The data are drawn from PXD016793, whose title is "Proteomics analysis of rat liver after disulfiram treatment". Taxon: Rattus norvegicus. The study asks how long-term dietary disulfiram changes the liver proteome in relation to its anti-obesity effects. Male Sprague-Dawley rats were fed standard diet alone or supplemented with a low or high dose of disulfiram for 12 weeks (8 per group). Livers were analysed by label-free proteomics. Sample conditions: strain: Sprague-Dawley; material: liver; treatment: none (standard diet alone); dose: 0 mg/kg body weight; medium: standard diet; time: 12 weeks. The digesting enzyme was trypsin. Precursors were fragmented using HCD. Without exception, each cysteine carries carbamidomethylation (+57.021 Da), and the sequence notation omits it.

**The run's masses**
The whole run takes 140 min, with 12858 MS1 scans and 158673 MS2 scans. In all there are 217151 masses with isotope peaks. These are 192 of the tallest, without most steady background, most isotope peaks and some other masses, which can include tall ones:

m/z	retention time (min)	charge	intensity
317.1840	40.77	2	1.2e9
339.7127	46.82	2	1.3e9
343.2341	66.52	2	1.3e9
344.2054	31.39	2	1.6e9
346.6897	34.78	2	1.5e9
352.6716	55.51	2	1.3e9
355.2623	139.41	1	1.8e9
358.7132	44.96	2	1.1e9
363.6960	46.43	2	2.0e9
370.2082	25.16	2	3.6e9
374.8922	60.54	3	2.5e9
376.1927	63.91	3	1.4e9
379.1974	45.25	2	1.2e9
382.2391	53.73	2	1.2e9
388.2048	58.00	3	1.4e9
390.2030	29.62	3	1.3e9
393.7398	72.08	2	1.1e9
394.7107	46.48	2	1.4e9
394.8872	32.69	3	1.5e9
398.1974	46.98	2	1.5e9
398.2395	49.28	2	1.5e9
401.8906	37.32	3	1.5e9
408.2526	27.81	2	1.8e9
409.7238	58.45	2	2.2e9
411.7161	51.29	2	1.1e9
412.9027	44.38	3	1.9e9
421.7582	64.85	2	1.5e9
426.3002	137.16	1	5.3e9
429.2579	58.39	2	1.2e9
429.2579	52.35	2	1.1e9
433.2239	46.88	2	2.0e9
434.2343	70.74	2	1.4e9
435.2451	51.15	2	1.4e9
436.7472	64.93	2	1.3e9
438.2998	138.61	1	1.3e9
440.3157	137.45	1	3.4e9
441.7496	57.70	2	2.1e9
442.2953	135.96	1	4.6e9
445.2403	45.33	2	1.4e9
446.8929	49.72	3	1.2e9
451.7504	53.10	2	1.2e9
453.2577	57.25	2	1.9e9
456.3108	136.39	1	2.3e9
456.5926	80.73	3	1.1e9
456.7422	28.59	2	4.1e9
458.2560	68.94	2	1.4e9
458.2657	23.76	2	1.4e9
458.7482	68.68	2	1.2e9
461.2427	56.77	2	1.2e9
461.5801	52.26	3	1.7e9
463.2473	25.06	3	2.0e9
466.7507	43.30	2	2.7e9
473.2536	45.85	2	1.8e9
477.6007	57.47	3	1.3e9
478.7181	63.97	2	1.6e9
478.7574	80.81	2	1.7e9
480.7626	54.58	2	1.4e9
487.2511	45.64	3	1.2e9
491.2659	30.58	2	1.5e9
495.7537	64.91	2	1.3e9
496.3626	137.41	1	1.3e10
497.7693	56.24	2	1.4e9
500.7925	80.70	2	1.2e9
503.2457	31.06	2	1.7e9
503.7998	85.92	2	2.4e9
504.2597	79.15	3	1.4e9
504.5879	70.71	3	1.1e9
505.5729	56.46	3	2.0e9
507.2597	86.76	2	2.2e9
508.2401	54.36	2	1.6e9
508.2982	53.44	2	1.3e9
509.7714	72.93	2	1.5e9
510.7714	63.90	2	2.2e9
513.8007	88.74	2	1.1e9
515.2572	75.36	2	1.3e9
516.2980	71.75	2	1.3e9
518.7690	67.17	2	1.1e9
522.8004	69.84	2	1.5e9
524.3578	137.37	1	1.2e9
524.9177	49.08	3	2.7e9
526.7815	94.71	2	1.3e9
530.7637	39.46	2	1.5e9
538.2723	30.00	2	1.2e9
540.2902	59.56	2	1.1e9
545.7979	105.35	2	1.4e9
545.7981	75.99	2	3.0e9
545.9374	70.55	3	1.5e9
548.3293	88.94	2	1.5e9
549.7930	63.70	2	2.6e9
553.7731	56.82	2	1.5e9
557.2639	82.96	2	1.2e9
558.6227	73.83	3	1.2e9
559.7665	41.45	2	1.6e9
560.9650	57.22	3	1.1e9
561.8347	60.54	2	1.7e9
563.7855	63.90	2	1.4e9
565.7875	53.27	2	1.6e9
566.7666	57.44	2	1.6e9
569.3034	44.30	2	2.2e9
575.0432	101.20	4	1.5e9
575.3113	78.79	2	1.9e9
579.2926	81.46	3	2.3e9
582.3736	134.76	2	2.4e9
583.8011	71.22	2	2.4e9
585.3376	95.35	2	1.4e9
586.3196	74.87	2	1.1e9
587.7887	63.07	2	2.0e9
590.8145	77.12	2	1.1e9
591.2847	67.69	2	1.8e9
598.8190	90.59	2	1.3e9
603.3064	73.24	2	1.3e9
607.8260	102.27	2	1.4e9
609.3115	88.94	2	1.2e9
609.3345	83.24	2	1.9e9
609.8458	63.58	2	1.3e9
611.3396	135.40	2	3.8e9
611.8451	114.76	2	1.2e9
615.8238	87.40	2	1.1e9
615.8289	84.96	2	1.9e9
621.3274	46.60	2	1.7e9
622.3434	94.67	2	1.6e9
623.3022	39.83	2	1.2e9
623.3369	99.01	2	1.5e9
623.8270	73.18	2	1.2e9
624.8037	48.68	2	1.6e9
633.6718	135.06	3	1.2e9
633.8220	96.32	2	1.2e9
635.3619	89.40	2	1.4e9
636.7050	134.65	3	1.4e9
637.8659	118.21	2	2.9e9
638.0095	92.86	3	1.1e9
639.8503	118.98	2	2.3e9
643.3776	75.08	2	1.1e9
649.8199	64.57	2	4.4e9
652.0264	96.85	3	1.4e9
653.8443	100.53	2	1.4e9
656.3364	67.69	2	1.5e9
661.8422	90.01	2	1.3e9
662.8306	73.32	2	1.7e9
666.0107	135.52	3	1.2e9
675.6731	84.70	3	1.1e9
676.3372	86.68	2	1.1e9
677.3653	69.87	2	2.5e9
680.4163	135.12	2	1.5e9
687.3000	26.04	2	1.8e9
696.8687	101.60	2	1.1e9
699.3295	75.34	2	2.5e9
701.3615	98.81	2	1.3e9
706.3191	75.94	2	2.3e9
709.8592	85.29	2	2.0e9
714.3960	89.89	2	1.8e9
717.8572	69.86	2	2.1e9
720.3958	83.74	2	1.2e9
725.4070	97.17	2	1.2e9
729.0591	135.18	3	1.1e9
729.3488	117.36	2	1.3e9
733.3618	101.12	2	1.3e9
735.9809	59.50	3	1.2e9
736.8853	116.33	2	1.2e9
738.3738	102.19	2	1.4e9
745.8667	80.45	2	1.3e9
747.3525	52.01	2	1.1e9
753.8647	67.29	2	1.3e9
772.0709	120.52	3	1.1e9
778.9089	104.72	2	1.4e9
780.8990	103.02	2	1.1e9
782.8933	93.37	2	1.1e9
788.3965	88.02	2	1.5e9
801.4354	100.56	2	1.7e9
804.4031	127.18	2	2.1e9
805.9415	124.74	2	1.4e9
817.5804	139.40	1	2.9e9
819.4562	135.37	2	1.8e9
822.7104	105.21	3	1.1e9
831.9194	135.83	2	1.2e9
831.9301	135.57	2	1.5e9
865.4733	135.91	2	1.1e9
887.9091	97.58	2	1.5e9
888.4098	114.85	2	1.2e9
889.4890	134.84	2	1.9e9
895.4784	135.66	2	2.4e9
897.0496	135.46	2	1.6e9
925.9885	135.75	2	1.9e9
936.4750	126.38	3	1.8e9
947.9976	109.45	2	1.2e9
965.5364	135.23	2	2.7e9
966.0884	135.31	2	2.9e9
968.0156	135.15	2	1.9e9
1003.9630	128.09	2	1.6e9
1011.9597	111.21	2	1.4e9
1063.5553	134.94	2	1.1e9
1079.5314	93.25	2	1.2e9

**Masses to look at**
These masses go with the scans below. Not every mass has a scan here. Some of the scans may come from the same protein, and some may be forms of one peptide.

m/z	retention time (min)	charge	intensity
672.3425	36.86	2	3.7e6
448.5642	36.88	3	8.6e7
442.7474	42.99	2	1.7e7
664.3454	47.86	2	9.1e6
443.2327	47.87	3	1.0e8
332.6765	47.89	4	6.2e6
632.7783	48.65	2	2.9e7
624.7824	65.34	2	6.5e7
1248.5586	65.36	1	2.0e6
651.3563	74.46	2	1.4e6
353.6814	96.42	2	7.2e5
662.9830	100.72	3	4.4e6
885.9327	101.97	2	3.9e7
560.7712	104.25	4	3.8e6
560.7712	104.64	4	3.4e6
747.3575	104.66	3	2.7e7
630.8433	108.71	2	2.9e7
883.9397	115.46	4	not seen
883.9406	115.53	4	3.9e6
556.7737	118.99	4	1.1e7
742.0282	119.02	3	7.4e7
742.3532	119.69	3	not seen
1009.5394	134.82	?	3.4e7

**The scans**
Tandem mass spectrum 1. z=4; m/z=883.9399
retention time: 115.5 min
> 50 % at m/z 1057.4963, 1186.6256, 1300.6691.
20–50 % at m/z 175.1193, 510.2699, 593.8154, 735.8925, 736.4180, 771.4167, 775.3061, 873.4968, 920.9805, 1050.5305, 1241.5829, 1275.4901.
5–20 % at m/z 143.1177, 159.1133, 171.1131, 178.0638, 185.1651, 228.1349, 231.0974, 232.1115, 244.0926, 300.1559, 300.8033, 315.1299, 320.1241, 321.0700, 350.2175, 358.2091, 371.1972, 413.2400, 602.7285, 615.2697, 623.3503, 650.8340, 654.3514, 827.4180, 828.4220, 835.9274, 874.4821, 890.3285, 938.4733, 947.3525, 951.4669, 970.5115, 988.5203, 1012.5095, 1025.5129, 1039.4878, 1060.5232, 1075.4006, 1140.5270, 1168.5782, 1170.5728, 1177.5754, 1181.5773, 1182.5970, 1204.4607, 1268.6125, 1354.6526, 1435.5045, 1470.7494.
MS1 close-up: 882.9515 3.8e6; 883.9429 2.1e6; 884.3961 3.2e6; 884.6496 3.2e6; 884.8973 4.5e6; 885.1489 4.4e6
Candidate: IVHHTSFEVMKDNPLVNYTHLPTEIMDHSK, 60%
Ions assigned:
* 371.1972 = y3
* 1057.4963 = y9
* 1170.5728 = y10
* 350.2175 = b3
* 951.4669 = b8
* 1050.5305 = b9
* 1181.5773 = b10
* 1039.4878 = y9-H2O
* 185.1651 = a2
Probably co-isolated: IGIELTDSPYVVASM(ox)R/2 at m/z 883.96, with b2 171.1131, y1 175.1193, b4 413.2400, y8 938.4733, y9 1025.5129, y10 1140.5270, y11 1241.5829

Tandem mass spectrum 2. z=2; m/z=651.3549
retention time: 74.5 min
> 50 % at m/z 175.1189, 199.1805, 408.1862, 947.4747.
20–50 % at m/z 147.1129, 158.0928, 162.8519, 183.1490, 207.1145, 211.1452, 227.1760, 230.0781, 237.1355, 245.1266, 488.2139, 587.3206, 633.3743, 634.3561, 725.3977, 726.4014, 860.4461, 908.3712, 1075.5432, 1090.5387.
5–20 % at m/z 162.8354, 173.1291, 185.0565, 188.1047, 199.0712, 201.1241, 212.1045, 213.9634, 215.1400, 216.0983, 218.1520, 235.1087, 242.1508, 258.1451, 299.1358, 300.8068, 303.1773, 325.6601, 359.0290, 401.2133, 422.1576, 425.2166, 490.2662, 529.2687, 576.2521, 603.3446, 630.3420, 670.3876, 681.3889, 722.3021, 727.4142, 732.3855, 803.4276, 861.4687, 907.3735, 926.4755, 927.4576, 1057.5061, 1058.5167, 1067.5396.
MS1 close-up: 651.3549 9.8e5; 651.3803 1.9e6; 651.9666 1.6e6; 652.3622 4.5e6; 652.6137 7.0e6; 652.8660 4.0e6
Candidate: LLQSGAELSVER, 99%
Ions assigned:
* 175.1189 = y1
* 490.2662 = y4
* 603.3446 = y5
* 732.3855 = y6
* 803.4276 = y7
* 860.4461 = y8
* 947.4747 = y9
* 1075.5432 = y10
* 227.1760 = b2
* 158.0928 = y1-NH3
* 1058.5167 = y10-NH3
* 529.2687 = y10-H2O++
* 199.1805 = a2
* 216.0983 = internal SGA

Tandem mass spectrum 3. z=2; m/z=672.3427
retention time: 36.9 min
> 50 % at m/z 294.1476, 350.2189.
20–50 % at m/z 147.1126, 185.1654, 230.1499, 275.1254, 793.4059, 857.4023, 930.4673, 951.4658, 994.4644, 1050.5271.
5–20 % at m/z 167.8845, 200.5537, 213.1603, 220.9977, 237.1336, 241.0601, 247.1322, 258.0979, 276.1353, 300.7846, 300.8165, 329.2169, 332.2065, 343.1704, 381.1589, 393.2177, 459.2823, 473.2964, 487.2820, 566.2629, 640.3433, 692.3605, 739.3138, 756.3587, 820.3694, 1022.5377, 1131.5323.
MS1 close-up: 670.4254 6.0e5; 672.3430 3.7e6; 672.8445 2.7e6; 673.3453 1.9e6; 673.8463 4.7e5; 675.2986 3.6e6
Candidate: IVHHTSFEVM(ox)K, 99%
Ions assigned:
* 147.1126 = y1
* 294.1476 = y2
* 393.2177 = y3
* 756.3587 = y6
* 857.4023 = y7
* 994.4644 = y8
* 1131.5323 = y9
* 566.2629 = y9++
* 213.1603 = b2
* 350.2189 = b3
* 487.2820 = b4
* 951.4658 = b8
* 1050.5271 = b9
* 230.1499 = y2-CH4SO
* 276.1353 = y2-H2O
* 329.2169 = y3-CH4SO
* 692.3605 = y6-CH4SO
* 793.4059 = y7-CH4SO
* 930.4673 = y8-CH4SO
* 332.2065 = b3-H2O
* 185.1654 = a2
* 459.2823 = a4
* 1022.5377 = a9
* 640.3433 = precursor-CH4SO++
* 237.1336 = internal VH
* 247.1322 = internal HH-CO
* 275.1254 = internal HH

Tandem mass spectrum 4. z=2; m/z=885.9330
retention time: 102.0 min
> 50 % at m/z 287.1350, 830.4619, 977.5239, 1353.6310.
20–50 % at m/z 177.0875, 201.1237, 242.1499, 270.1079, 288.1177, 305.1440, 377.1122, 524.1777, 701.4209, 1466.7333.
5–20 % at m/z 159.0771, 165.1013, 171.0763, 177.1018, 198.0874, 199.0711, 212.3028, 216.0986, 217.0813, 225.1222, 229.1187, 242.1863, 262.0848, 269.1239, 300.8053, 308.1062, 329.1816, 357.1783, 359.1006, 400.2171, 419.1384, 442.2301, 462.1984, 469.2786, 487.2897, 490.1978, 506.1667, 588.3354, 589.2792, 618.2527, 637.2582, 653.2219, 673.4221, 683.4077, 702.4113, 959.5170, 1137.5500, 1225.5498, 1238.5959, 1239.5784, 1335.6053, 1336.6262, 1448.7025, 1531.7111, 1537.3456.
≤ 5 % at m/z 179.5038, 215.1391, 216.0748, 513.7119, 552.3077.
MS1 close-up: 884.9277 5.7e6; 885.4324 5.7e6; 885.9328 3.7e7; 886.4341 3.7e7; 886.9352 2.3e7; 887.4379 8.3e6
Candidate: KLSGTTLEFCTDIQSA, 99%
Ions assigned:
* 177.0875 = y2
* 305.1440 = y3
* 242.1863 = b2
* 487.2897 = b5
* 588.3354 = b6
* 701.4209 = b7
* 830.4619 = b8
* 977.5239 = b9
* 1137.5500 = b10
* 1238.5959 = b11
* 1353.6310 = b12
* 1466.7333 = b13
* 159.0771 = y2-H2O
* 287.1350 = y3-H2O
* 288.1177 = y3-NH3
* 400.2171 = y4-H2O
* 469.2786 = b5-H2O
* 683.4077 = b7-H2O
* 959.5170 = b9-H2O
* 1335.6053 = b12-H2O
* 1336.6262 = b12-NH3
* 1448.7025 = b13-H2O
* 673.4221 = a7
* 198.0874 = internal QS-H2O
* 199.0711 = internal TD-H2O
* 201.1237 = internal LS
* 215.1391 = internal TL
* 216.0986 = internal QS
* 217.0813 = internal TD
* 229.1187 = internal DI
* 242.1499 = internal IQ
* 262.0848 = internal CT
* 308.1062 = internal FC
* 329.1816 = internal IQS
* 357.1783 = internal DIQ
* 359.1006 = internal CTD-H2O
* 377.1122 = internal CTD
* 490.1978 = internal CTDI
* 524.1777 = internal FCTD

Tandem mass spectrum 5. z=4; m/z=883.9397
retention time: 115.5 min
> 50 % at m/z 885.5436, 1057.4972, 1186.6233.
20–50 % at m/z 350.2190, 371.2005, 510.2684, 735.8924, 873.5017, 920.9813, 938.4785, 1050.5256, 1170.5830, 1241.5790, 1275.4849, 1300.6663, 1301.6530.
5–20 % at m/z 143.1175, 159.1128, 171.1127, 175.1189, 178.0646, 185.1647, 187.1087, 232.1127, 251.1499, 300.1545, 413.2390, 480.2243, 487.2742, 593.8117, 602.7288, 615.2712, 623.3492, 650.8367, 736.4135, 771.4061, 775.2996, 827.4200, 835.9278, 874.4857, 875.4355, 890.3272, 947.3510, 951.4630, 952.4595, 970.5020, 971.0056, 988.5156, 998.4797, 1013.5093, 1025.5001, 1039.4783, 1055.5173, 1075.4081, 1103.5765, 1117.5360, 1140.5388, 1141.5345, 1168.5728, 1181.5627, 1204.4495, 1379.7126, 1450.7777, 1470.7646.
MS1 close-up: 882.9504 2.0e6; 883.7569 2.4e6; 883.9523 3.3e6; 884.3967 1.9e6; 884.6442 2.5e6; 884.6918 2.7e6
Against scan 3, the neutral mass is about 2189.06 Da heavier. Recurring here: that scan's b3, b4, b8 and b9.
Candidate: IVHHTSFEVMKDNPLVNYTHLPTEIMDHSK, 90%
Ions assigned:
* 371.2005 = y3
* 1057.4972 = y9
* 1170.5830 = y10
* 1140.5388 = y29+++
* 350.2190 = b3
* 487.2742 = b4
* 951.4630 = b8
* 1050.5256 = b9
* 1181.5627 = b10
* 1039.4783 = y9-H2O
* 185.1647 = a2
* 952.4595 = b8 isotope

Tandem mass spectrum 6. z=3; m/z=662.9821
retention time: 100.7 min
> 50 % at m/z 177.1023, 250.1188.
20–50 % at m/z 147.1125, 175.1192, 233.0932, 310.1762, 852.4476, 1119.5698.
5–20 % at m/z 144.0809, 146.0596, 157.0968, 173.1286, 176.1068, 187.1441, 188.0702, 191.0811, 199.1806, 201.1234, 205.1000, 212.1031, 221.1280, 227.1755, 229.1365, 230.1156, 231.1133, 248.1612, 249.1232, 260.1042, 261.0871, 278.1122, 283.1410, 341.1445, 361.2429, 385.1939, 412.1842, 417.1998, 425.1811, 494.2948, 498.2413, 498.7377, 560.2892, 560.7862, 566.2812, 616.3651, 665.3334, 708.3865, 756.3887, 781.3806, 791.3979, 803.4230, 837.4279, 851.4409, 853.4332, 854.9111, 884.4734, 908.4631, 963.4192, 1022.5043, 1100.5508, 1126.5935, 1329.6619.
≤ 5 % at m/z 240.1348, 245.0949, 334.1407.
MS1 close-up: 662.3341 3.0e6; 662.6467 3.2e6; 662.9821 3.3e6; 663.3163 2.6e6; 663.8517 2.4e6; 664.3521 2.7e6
Candidate: NYFTMTQSEKFDAIYK selected as M+1, 99%
Ions assigned:
* 147.1125 = y1
* 310.1762 = y2
* 494.2948 = y4
* 756.3887 = y6
* 884.4734 = y7
* 1100.5508 = y9
* 1329.6619 = y11
* 665.3334 = y11++
* 781.3806 = y13++
* 854.9111 = y14++
* 278.1122 = b2
* 425.1811 = b3
* 260.1042 = b2-H2O
* 261.0871 = b2-NH3
* 250.1188 = a2
* 334.1407 = internal TMT
* 412.1842 = internal YFT

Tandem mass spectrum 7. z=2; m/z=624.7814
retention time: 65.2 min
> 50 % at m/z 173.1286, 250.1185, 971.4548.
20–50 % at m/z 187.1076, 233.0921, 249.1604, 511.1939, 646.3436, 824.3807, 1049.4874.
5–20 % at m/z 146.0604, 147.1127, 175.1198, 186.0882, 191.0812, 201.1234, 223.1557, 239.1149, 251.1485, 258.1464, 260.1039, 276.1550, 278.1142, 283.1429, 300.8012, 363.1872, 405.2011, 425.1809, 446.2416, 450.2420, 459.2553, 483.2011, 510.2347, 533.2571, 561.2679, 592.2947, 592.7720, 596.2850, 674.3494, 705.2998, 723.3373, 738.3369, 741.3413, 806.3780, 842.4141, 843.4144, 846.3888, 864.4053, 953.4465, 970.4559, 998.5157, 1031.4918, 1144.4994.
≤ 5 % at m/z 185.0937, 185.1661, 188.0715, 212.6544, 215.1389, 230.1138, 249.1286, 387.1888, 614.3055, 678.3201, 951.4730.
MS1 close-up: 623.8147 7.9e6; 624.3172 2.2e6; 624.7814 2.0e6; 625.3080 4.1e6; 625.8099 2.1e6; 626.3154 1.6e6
Candidate: NYFTMTQSEK, 99%
Ions assigned:
* 147.1127 = y1
* 276.1550 = y2
* 363.1872 = y3
* 592.2947 = y5
* 723.3373 = y6
* 824.3807 = y7
* 971.4548 = y8
* 278.1142 = b2
* 425.1809 = b3
* 258.1464 = y2-H2O
* 806.3780 = y7-H2O
* 953.4465 = y8-H2O
* 260.1039 = b2-H2O
* 250.1185 = a2

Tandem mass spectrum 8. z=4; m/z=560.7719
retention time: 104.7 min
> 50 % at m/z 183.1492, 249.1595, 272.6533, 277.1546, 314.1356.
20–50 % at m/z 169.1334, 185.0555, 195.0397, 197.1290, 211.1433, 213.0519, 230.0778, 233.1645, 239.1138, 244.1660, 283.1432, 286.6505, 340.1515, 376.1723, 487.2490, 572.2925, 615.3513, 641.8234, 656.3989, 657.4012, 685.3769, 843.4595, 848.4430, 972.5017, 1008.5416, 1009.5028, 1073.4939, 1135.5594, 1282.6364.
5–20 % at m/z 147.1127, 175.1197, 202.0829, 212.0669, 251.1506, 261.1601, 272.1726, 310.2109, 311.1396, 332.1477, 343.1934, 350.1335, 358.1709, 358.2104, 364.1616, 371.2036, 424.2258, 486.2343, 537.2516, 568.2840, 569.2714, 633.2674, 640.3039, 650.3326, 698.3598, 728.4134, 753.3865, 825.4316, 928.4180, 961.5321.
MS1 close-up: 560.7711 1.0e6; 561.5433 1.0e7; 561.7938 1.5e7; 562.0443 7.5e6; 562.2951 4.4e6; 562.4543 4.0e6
Candidate: DNPLVNYTHLPTEIM(ox)DHSK, 90%
Ions assigned:
* 147.1127 = y1
* 371.2036 = y3
* 486.2343 = y4
* 633.2674 = y5
* 1073.4939 = y9
* 537.2516 = y9++
* 230.0778 = b2
* 569.2714 = y5-CH4SO
* 1009.5028 = y9-CH4SO
* 212.0669 = b2-H2O
* 213.0519 = b2-NH3
* 202.0829 = a2
Probably co-isolated: HTHPVLYLFYEDIKENPK/4 at m/z 561.54, with b2 239.1138, y2 244.1660, y3 358.2104, b3 376.1723, y4 487.2490, b5 572.2925, y5 615.3513, b6 685.3769, y7 843.4595, b7 848.4430, b8 961.5321, y8 972.5017, y9 1135.5594, y10 1282.6364

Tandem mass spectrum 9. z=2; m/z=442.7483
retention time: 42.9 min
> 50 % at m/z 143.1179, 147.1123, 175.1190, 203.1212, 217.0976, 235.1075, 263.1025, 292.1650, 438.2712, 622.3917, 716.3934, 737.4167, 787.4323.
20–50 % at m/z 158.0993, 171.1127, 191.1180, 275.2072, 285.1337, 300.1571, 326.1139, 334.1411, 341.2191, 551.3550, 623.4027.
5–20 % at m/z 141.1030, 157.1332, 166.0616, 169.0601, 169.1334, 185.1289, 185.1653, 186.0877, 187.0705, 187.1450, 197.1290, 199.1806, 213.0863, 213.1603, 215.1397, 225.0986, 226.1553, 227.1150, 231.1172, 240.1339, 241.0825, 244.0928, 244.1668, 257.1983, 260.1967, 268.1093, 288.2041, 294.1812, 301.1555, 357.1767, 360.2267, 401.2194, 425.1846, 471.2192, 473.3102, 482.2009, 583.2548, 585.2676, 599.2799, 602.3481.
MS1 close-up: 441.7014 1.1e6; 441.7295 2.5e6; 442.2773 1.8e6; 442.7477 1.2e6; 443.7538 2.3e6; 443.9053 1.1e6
Candidate: FDAIYKK, 99%
Ions assigned:
* 147.1123 = y1
* 275.2072 = y2
* 438.2712 = y3
* 551.3550 = y4
* 622.3917 = y5
* 737.4167 = y6
* 263.1025 = b2
* 334.1411 = b3
* 257.1983 = y2-H2O
* 235.1075 = a2
* 300.1571 = internal DAI

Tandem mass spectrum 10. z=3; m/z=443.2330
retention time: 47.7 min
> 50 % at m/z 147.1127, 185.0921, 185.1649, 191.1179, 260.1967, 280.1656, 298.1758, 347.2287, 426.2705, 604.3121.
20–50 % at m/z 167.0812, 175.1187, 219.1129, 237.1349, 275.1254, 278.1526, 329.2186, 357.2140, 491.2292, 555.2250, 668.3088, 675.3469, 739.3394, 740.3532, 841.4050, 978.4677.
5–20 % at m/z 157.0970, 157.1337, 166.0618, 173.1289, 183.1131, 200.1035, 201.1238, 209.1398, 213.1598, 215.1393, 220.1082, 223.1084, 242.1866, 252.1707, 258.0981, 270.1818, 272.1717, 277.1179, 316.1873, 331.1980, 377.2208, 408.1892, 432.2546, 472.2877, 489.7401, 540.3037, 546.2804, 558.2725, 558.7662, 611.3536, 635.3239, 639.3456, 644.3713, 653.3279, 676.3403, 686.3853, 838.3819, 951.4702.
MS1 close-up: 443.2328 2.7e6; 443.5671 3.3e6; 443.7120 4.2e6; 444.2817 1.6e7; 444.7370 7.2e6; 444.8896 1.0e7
Against scan 3, the neutral mass is about 15.99 Da lighter. Recurring here: scan 3's b2, b8 and y1. Shifted by that mass: that scan's y2 to 278.1526, y3 to 377.2208, y6 to 740.3532, y7 to 841.4050, y8 to 978.4677.
Candidate: IVHHTSFEVMK, 99%
Ions assigned:
* 147.1127 = y1
* 278.1526 = y2
* 377.2208 = y3
* 653.3279 = y5
* 740.3532 = y6
* 841.4050 = y7
* 978.4677 = y8
* 489.7401 = y8++
* 558.2725 = y9++
* 213.1598 = b2
* 675.3469 = b6
* 951.4702 = b8
* 635.3239 = y5-H2O
* 185.1649 = a2

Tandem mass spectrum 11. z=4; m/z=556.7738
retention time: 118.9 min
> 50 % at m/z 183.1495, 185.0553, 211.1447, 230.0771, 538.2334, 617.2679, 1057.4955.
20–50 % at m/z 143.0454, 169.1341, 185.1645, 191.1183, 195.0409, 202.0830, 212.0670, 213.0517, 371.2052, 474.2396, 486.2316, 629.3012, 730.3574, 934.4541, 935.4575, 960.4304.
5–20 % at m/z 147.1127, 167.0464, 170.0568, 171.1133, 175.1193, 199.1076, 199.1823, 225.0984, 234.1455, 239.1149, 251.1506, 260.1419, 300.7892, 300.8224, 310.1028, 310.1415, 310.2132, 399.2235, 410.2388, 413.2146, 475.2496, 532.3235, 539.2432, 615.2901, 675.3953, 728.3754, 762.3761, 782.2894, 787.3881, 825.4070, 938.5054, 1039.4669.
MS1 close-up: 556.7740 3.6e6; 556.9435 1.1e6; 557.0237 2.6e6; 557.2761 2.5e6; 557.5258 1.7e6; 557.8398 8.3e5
Compared with scan 8, this peptide measures about 15.99 Da lighter. The peaks in common include that scan's b2, y1, y3 and y4. Moved by the same mass: scan 8's y5 to 617.2679, y9 to 1057.4955.
Candidate: DNPLVNYTHLPTEIMDHSK, 99%
Ions assigned:
* 147.1127 = y1
* 234.1455 = y2
* 371.2052 = y3
* 486.2316 = y4
* 617.2679 = y5
* 730.3574 = y6
* 960.4304 = y8
* 1057.4955 = y9
* 230.0771 = b2
* 1039.4669 = b18++
* 212.0670 = b2-H2O
* 213.0517 = b2-NH3
* 310.1028 = b3-NH3
* 202.0830 = a2
* 310.2132 = internal PLV

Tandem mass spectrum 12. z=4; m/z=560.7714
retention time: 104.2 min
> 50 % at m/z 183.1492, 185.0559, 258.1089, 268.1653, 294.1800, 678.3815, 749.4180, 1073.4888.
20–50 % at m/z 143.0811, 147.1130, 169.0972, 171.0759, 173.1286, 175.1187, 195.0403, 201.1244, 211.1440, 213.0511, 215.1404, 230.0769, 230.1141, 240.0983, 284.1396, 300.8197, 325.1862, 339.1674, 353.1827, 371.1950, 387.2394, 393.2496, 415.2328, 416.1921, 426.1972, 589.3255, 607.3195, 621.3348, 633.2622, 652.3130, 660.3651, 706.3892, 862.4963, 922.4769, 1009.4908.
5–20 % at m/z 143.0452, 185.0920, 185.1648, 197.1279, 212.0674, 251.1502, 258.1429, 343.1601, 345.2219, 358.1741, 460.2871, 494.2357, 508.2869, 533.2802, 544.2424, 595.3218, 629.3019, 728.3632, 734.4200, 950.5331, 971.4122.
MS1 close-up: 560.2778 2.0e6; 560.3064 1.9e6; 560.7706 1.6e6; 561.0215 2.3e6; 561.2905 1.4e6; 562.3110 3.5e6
Same precursor as scan 8. The peaks in common include that scan's b2, y1, y5 and y9.
Candidate: DNPLVNYTHLPTEIM(ox)DHSK, 60%
Ions assigned:
* 147.1130 = y1
* 633.2622 = y5
* 1073.4888 = y9
* 230.0769 = b2
* 1009.4908 = y9-CH4SO
* 212.0674 = b2-H2O
* 213.0511 = b2-NH3

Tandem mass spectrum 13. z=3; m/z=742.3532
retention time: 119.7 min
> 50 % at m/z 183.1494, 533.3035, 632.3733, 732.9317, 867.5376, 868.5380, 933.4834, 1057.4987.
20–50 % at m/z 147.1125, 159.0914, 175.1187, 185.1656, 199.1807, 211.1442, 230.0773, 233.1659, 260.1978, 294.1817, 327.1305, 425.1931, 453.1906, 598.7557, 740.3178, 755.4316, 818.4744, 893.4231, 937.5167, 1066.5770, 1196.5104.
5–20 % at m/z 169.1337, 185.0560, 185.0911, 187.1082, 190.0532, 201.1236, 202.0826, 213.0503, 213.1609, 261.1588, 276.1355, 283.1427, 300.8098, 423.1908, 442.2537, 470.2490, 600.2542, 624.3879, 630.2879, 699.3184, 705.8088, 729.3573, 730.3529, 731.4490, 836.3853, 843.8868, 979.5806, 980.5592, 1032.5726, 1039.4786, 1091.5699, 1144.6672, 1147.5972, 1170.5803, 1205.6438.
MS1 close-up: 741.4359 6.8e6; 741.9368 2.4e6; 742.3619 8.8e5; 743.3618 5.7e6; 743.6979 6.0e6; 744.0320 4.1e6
Relative to scan 11, the neutral mass is about 0.97 Da heavier. The peaks in common include scan 11's b2, y1, y6 and y9.
Candidate: DNPLVN(deam)YTHLPTEIMDHSK, 85%
Ions assigned:
* 147.1125 = y1
* 730.3529 = y6
* 1057.4987 = y9
* 1170.5803 = y10
* 843.8868 = y14++
* 893.4231 = y15++
* 230.0773 = b2
* 327.1305 = b3
* 1039.4786 = y9-H2O
* 213.0503 = b2-NH3
* 423.1908 = b4-NH3
* 202.0826 = a2

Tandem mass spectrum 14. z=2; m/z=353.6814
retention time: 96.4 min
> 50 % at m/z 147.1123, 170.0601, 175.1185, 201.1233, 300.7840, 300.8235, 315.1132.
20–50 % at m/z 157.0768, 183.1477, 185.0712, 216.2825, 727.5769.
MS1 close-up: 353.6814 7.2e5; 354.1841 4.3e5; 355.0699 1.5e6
Candidate: unassigned

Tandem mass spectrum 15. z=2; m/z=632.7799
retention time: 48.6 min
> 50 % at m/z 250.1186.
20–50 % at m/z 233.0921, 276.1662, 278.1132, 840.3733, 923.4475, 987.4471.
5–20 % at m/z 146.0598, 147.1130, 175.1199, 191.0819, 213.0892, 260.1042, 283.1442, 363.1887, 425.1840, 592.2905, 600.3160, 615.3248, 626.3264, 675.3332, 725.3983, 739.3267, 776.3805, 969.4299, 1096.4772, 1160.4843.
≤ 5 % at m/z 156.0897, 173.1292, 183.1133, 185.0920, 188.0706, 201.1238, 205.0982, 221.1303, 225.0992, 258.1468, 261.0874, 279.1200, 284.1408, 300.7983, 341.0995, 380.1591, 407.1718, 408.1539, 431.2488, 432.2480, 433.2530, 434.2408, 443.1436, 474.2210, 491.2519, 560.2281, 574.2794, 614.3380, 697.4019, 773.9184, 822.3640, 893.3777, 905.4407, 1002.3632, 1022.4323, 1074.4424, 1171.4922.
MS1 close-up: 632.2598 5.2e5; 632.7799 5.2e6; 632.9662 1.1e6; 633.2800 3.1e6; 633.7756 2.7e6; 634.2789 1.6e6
Against scan 7, this peptide measures about 16.00 Da heavier. Shared peaks include that scan's b2, b3, y1, y3 and y5. Moved by the same mass: that scan's y6 to 739.3267, y7 to 840.3733, y8 to 987.4471.
Candidate: NYFTM(ox)TQSEK, 99%
Ions assigned:
* 147.1130 = y1
* 363.1887 = y3
* 491.2519 = y4
* 592.2905 = y5
* 739.3267 = y6
* 840.3733 = y7
* 987.4471 = y8
* 278.1132 = b2
* 425.1840 = b3
* 258.1468 = y2-H2O
* 474.2210 = y4-NH3
* 574.2794 = y5-H2O
* 675.3332 = y6-CH4SO
* 776.3805 = y7-CH4SO
* 822.3640 = y7-H2O
* 923.4475 = y8-CH4SO
* 969.4299 = y8-H2O
* 260.1042 = b2-H2O
* 261.0874 = b2-NH3
* 407.1718 = b3-H2O
* 408.1539 = b3-NH3
* 250.1186 = a2

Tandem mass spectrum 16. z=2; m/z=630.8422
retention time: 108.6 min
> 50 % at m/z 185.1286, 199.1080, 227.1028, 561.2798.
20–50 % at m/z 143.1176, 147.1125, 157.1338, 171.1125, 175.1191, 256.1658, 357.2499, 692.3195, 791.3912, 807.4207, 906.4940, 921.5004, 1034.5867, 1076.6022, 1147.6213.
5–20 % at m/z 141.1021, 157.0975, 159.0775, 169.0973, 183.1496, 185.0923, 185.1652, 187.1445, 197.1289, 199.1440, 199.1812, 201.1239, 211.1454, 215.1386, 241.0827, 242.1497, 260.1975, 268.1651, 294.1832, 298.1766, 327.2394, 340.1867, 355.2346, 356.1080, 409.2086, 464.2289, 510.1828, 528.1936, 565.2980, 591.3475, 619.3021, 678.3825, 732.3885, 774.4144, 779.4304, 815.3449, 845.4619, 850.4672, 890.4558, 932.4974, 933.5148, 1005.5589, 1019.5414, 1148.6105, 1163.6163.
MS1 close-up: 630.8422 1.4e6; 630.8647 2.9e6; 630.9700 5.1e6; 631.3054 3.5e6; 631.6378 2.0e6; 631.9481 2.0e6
Candidate: PELAATIGVDFK, 99%
Ions assigned:
* 147.1125 = y1
* 294.1832 = y2
* 409.2086 = y3
* 565.2980 = y5
* 678.3825 = y6
* 779.4304 = y7
* 850.4672 = y8
* 921.5004 = y9
* 1034.5867 = y10
* 227.1028 = b2
* 340.1867 = b3
* 199.1080 = a2
* 256.1658 = internal LAA

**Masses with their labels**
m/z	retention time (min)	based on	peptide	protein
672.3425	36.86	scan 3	IVHHTSFEVM(ox)K	Sult1b1
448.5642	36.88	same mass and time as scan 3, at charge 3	IVHHTSFEVM(ox)K	Sult1b1
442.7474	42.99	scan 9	FDAIYKK	Sult1b1
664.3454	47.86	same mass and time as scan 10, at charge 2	IVHHTSFEVMK	Sult1b1
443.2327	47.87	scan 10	IVHHTSFEVMK	Sult1b1
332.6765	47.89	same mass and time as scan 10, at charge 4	IVHHTSFEVMK	Sult1b1
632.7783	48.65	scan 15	NYFTM(ox)TQSEK	Sult1b1
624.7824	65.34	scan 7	NYFTMTQSEK	Sult1b1
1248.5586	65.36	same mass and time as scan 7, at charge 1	NYFTMTQSEK	Sult1b1
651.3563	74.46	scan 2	LLQSGAELSVER	Dym
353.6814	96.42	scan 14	unlabelled	-
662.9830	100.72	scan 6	NYFTMTQSEKFDAIYK selected as M+1	Sult1b1
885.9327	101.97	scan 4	KLSGTTLEFCTDIQSA	Sult1b1
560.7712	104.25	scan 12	DNPLVNYTHLPTEIM(ox)DHSK (uncertain)	Sult1b1, if the peptide is right
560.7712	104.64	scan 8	DNPLVNYTHLPTEIM(ox)DHSK	Sult1b1
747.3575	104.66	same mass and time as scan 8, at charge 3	DNPLVNYTHLPTEIM(ox)DHSK	Sult1b1
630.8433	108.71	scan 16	PELAATIGVDFK	Rab18
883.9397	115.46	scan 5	IVHHTSFEVMKDNPLVNYTHLPTEIMDHSK	Sult1b1
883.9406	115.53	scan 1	IVHHTSFEVMKDNPLVNYTHLPTEIMDHSK (uncertain)	Sult1b1, if the peptide is right
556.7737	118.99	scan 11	DNPLVNYTHLPTEIMDHSK	Sult1b1
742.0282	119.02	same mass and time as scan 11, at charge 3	DNPLVNYTHLPTEIMDHSK	Sult1b1
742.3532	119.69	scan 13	DNPLVN(deam)YTHLPTEIMDHSK	Sult1b1
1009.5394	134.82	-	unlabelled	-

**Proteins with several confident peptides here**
- Scans 3, 4, 5, 6, 7, 8, 9, 10, 11, 13 and 15: 7 peptides of Sulfotransferase 1B1 (Sult1b1, P52847). These scans cover residues 224-253 and 267-299 of its 299 residues. Scans 1 and 12 may belong here too.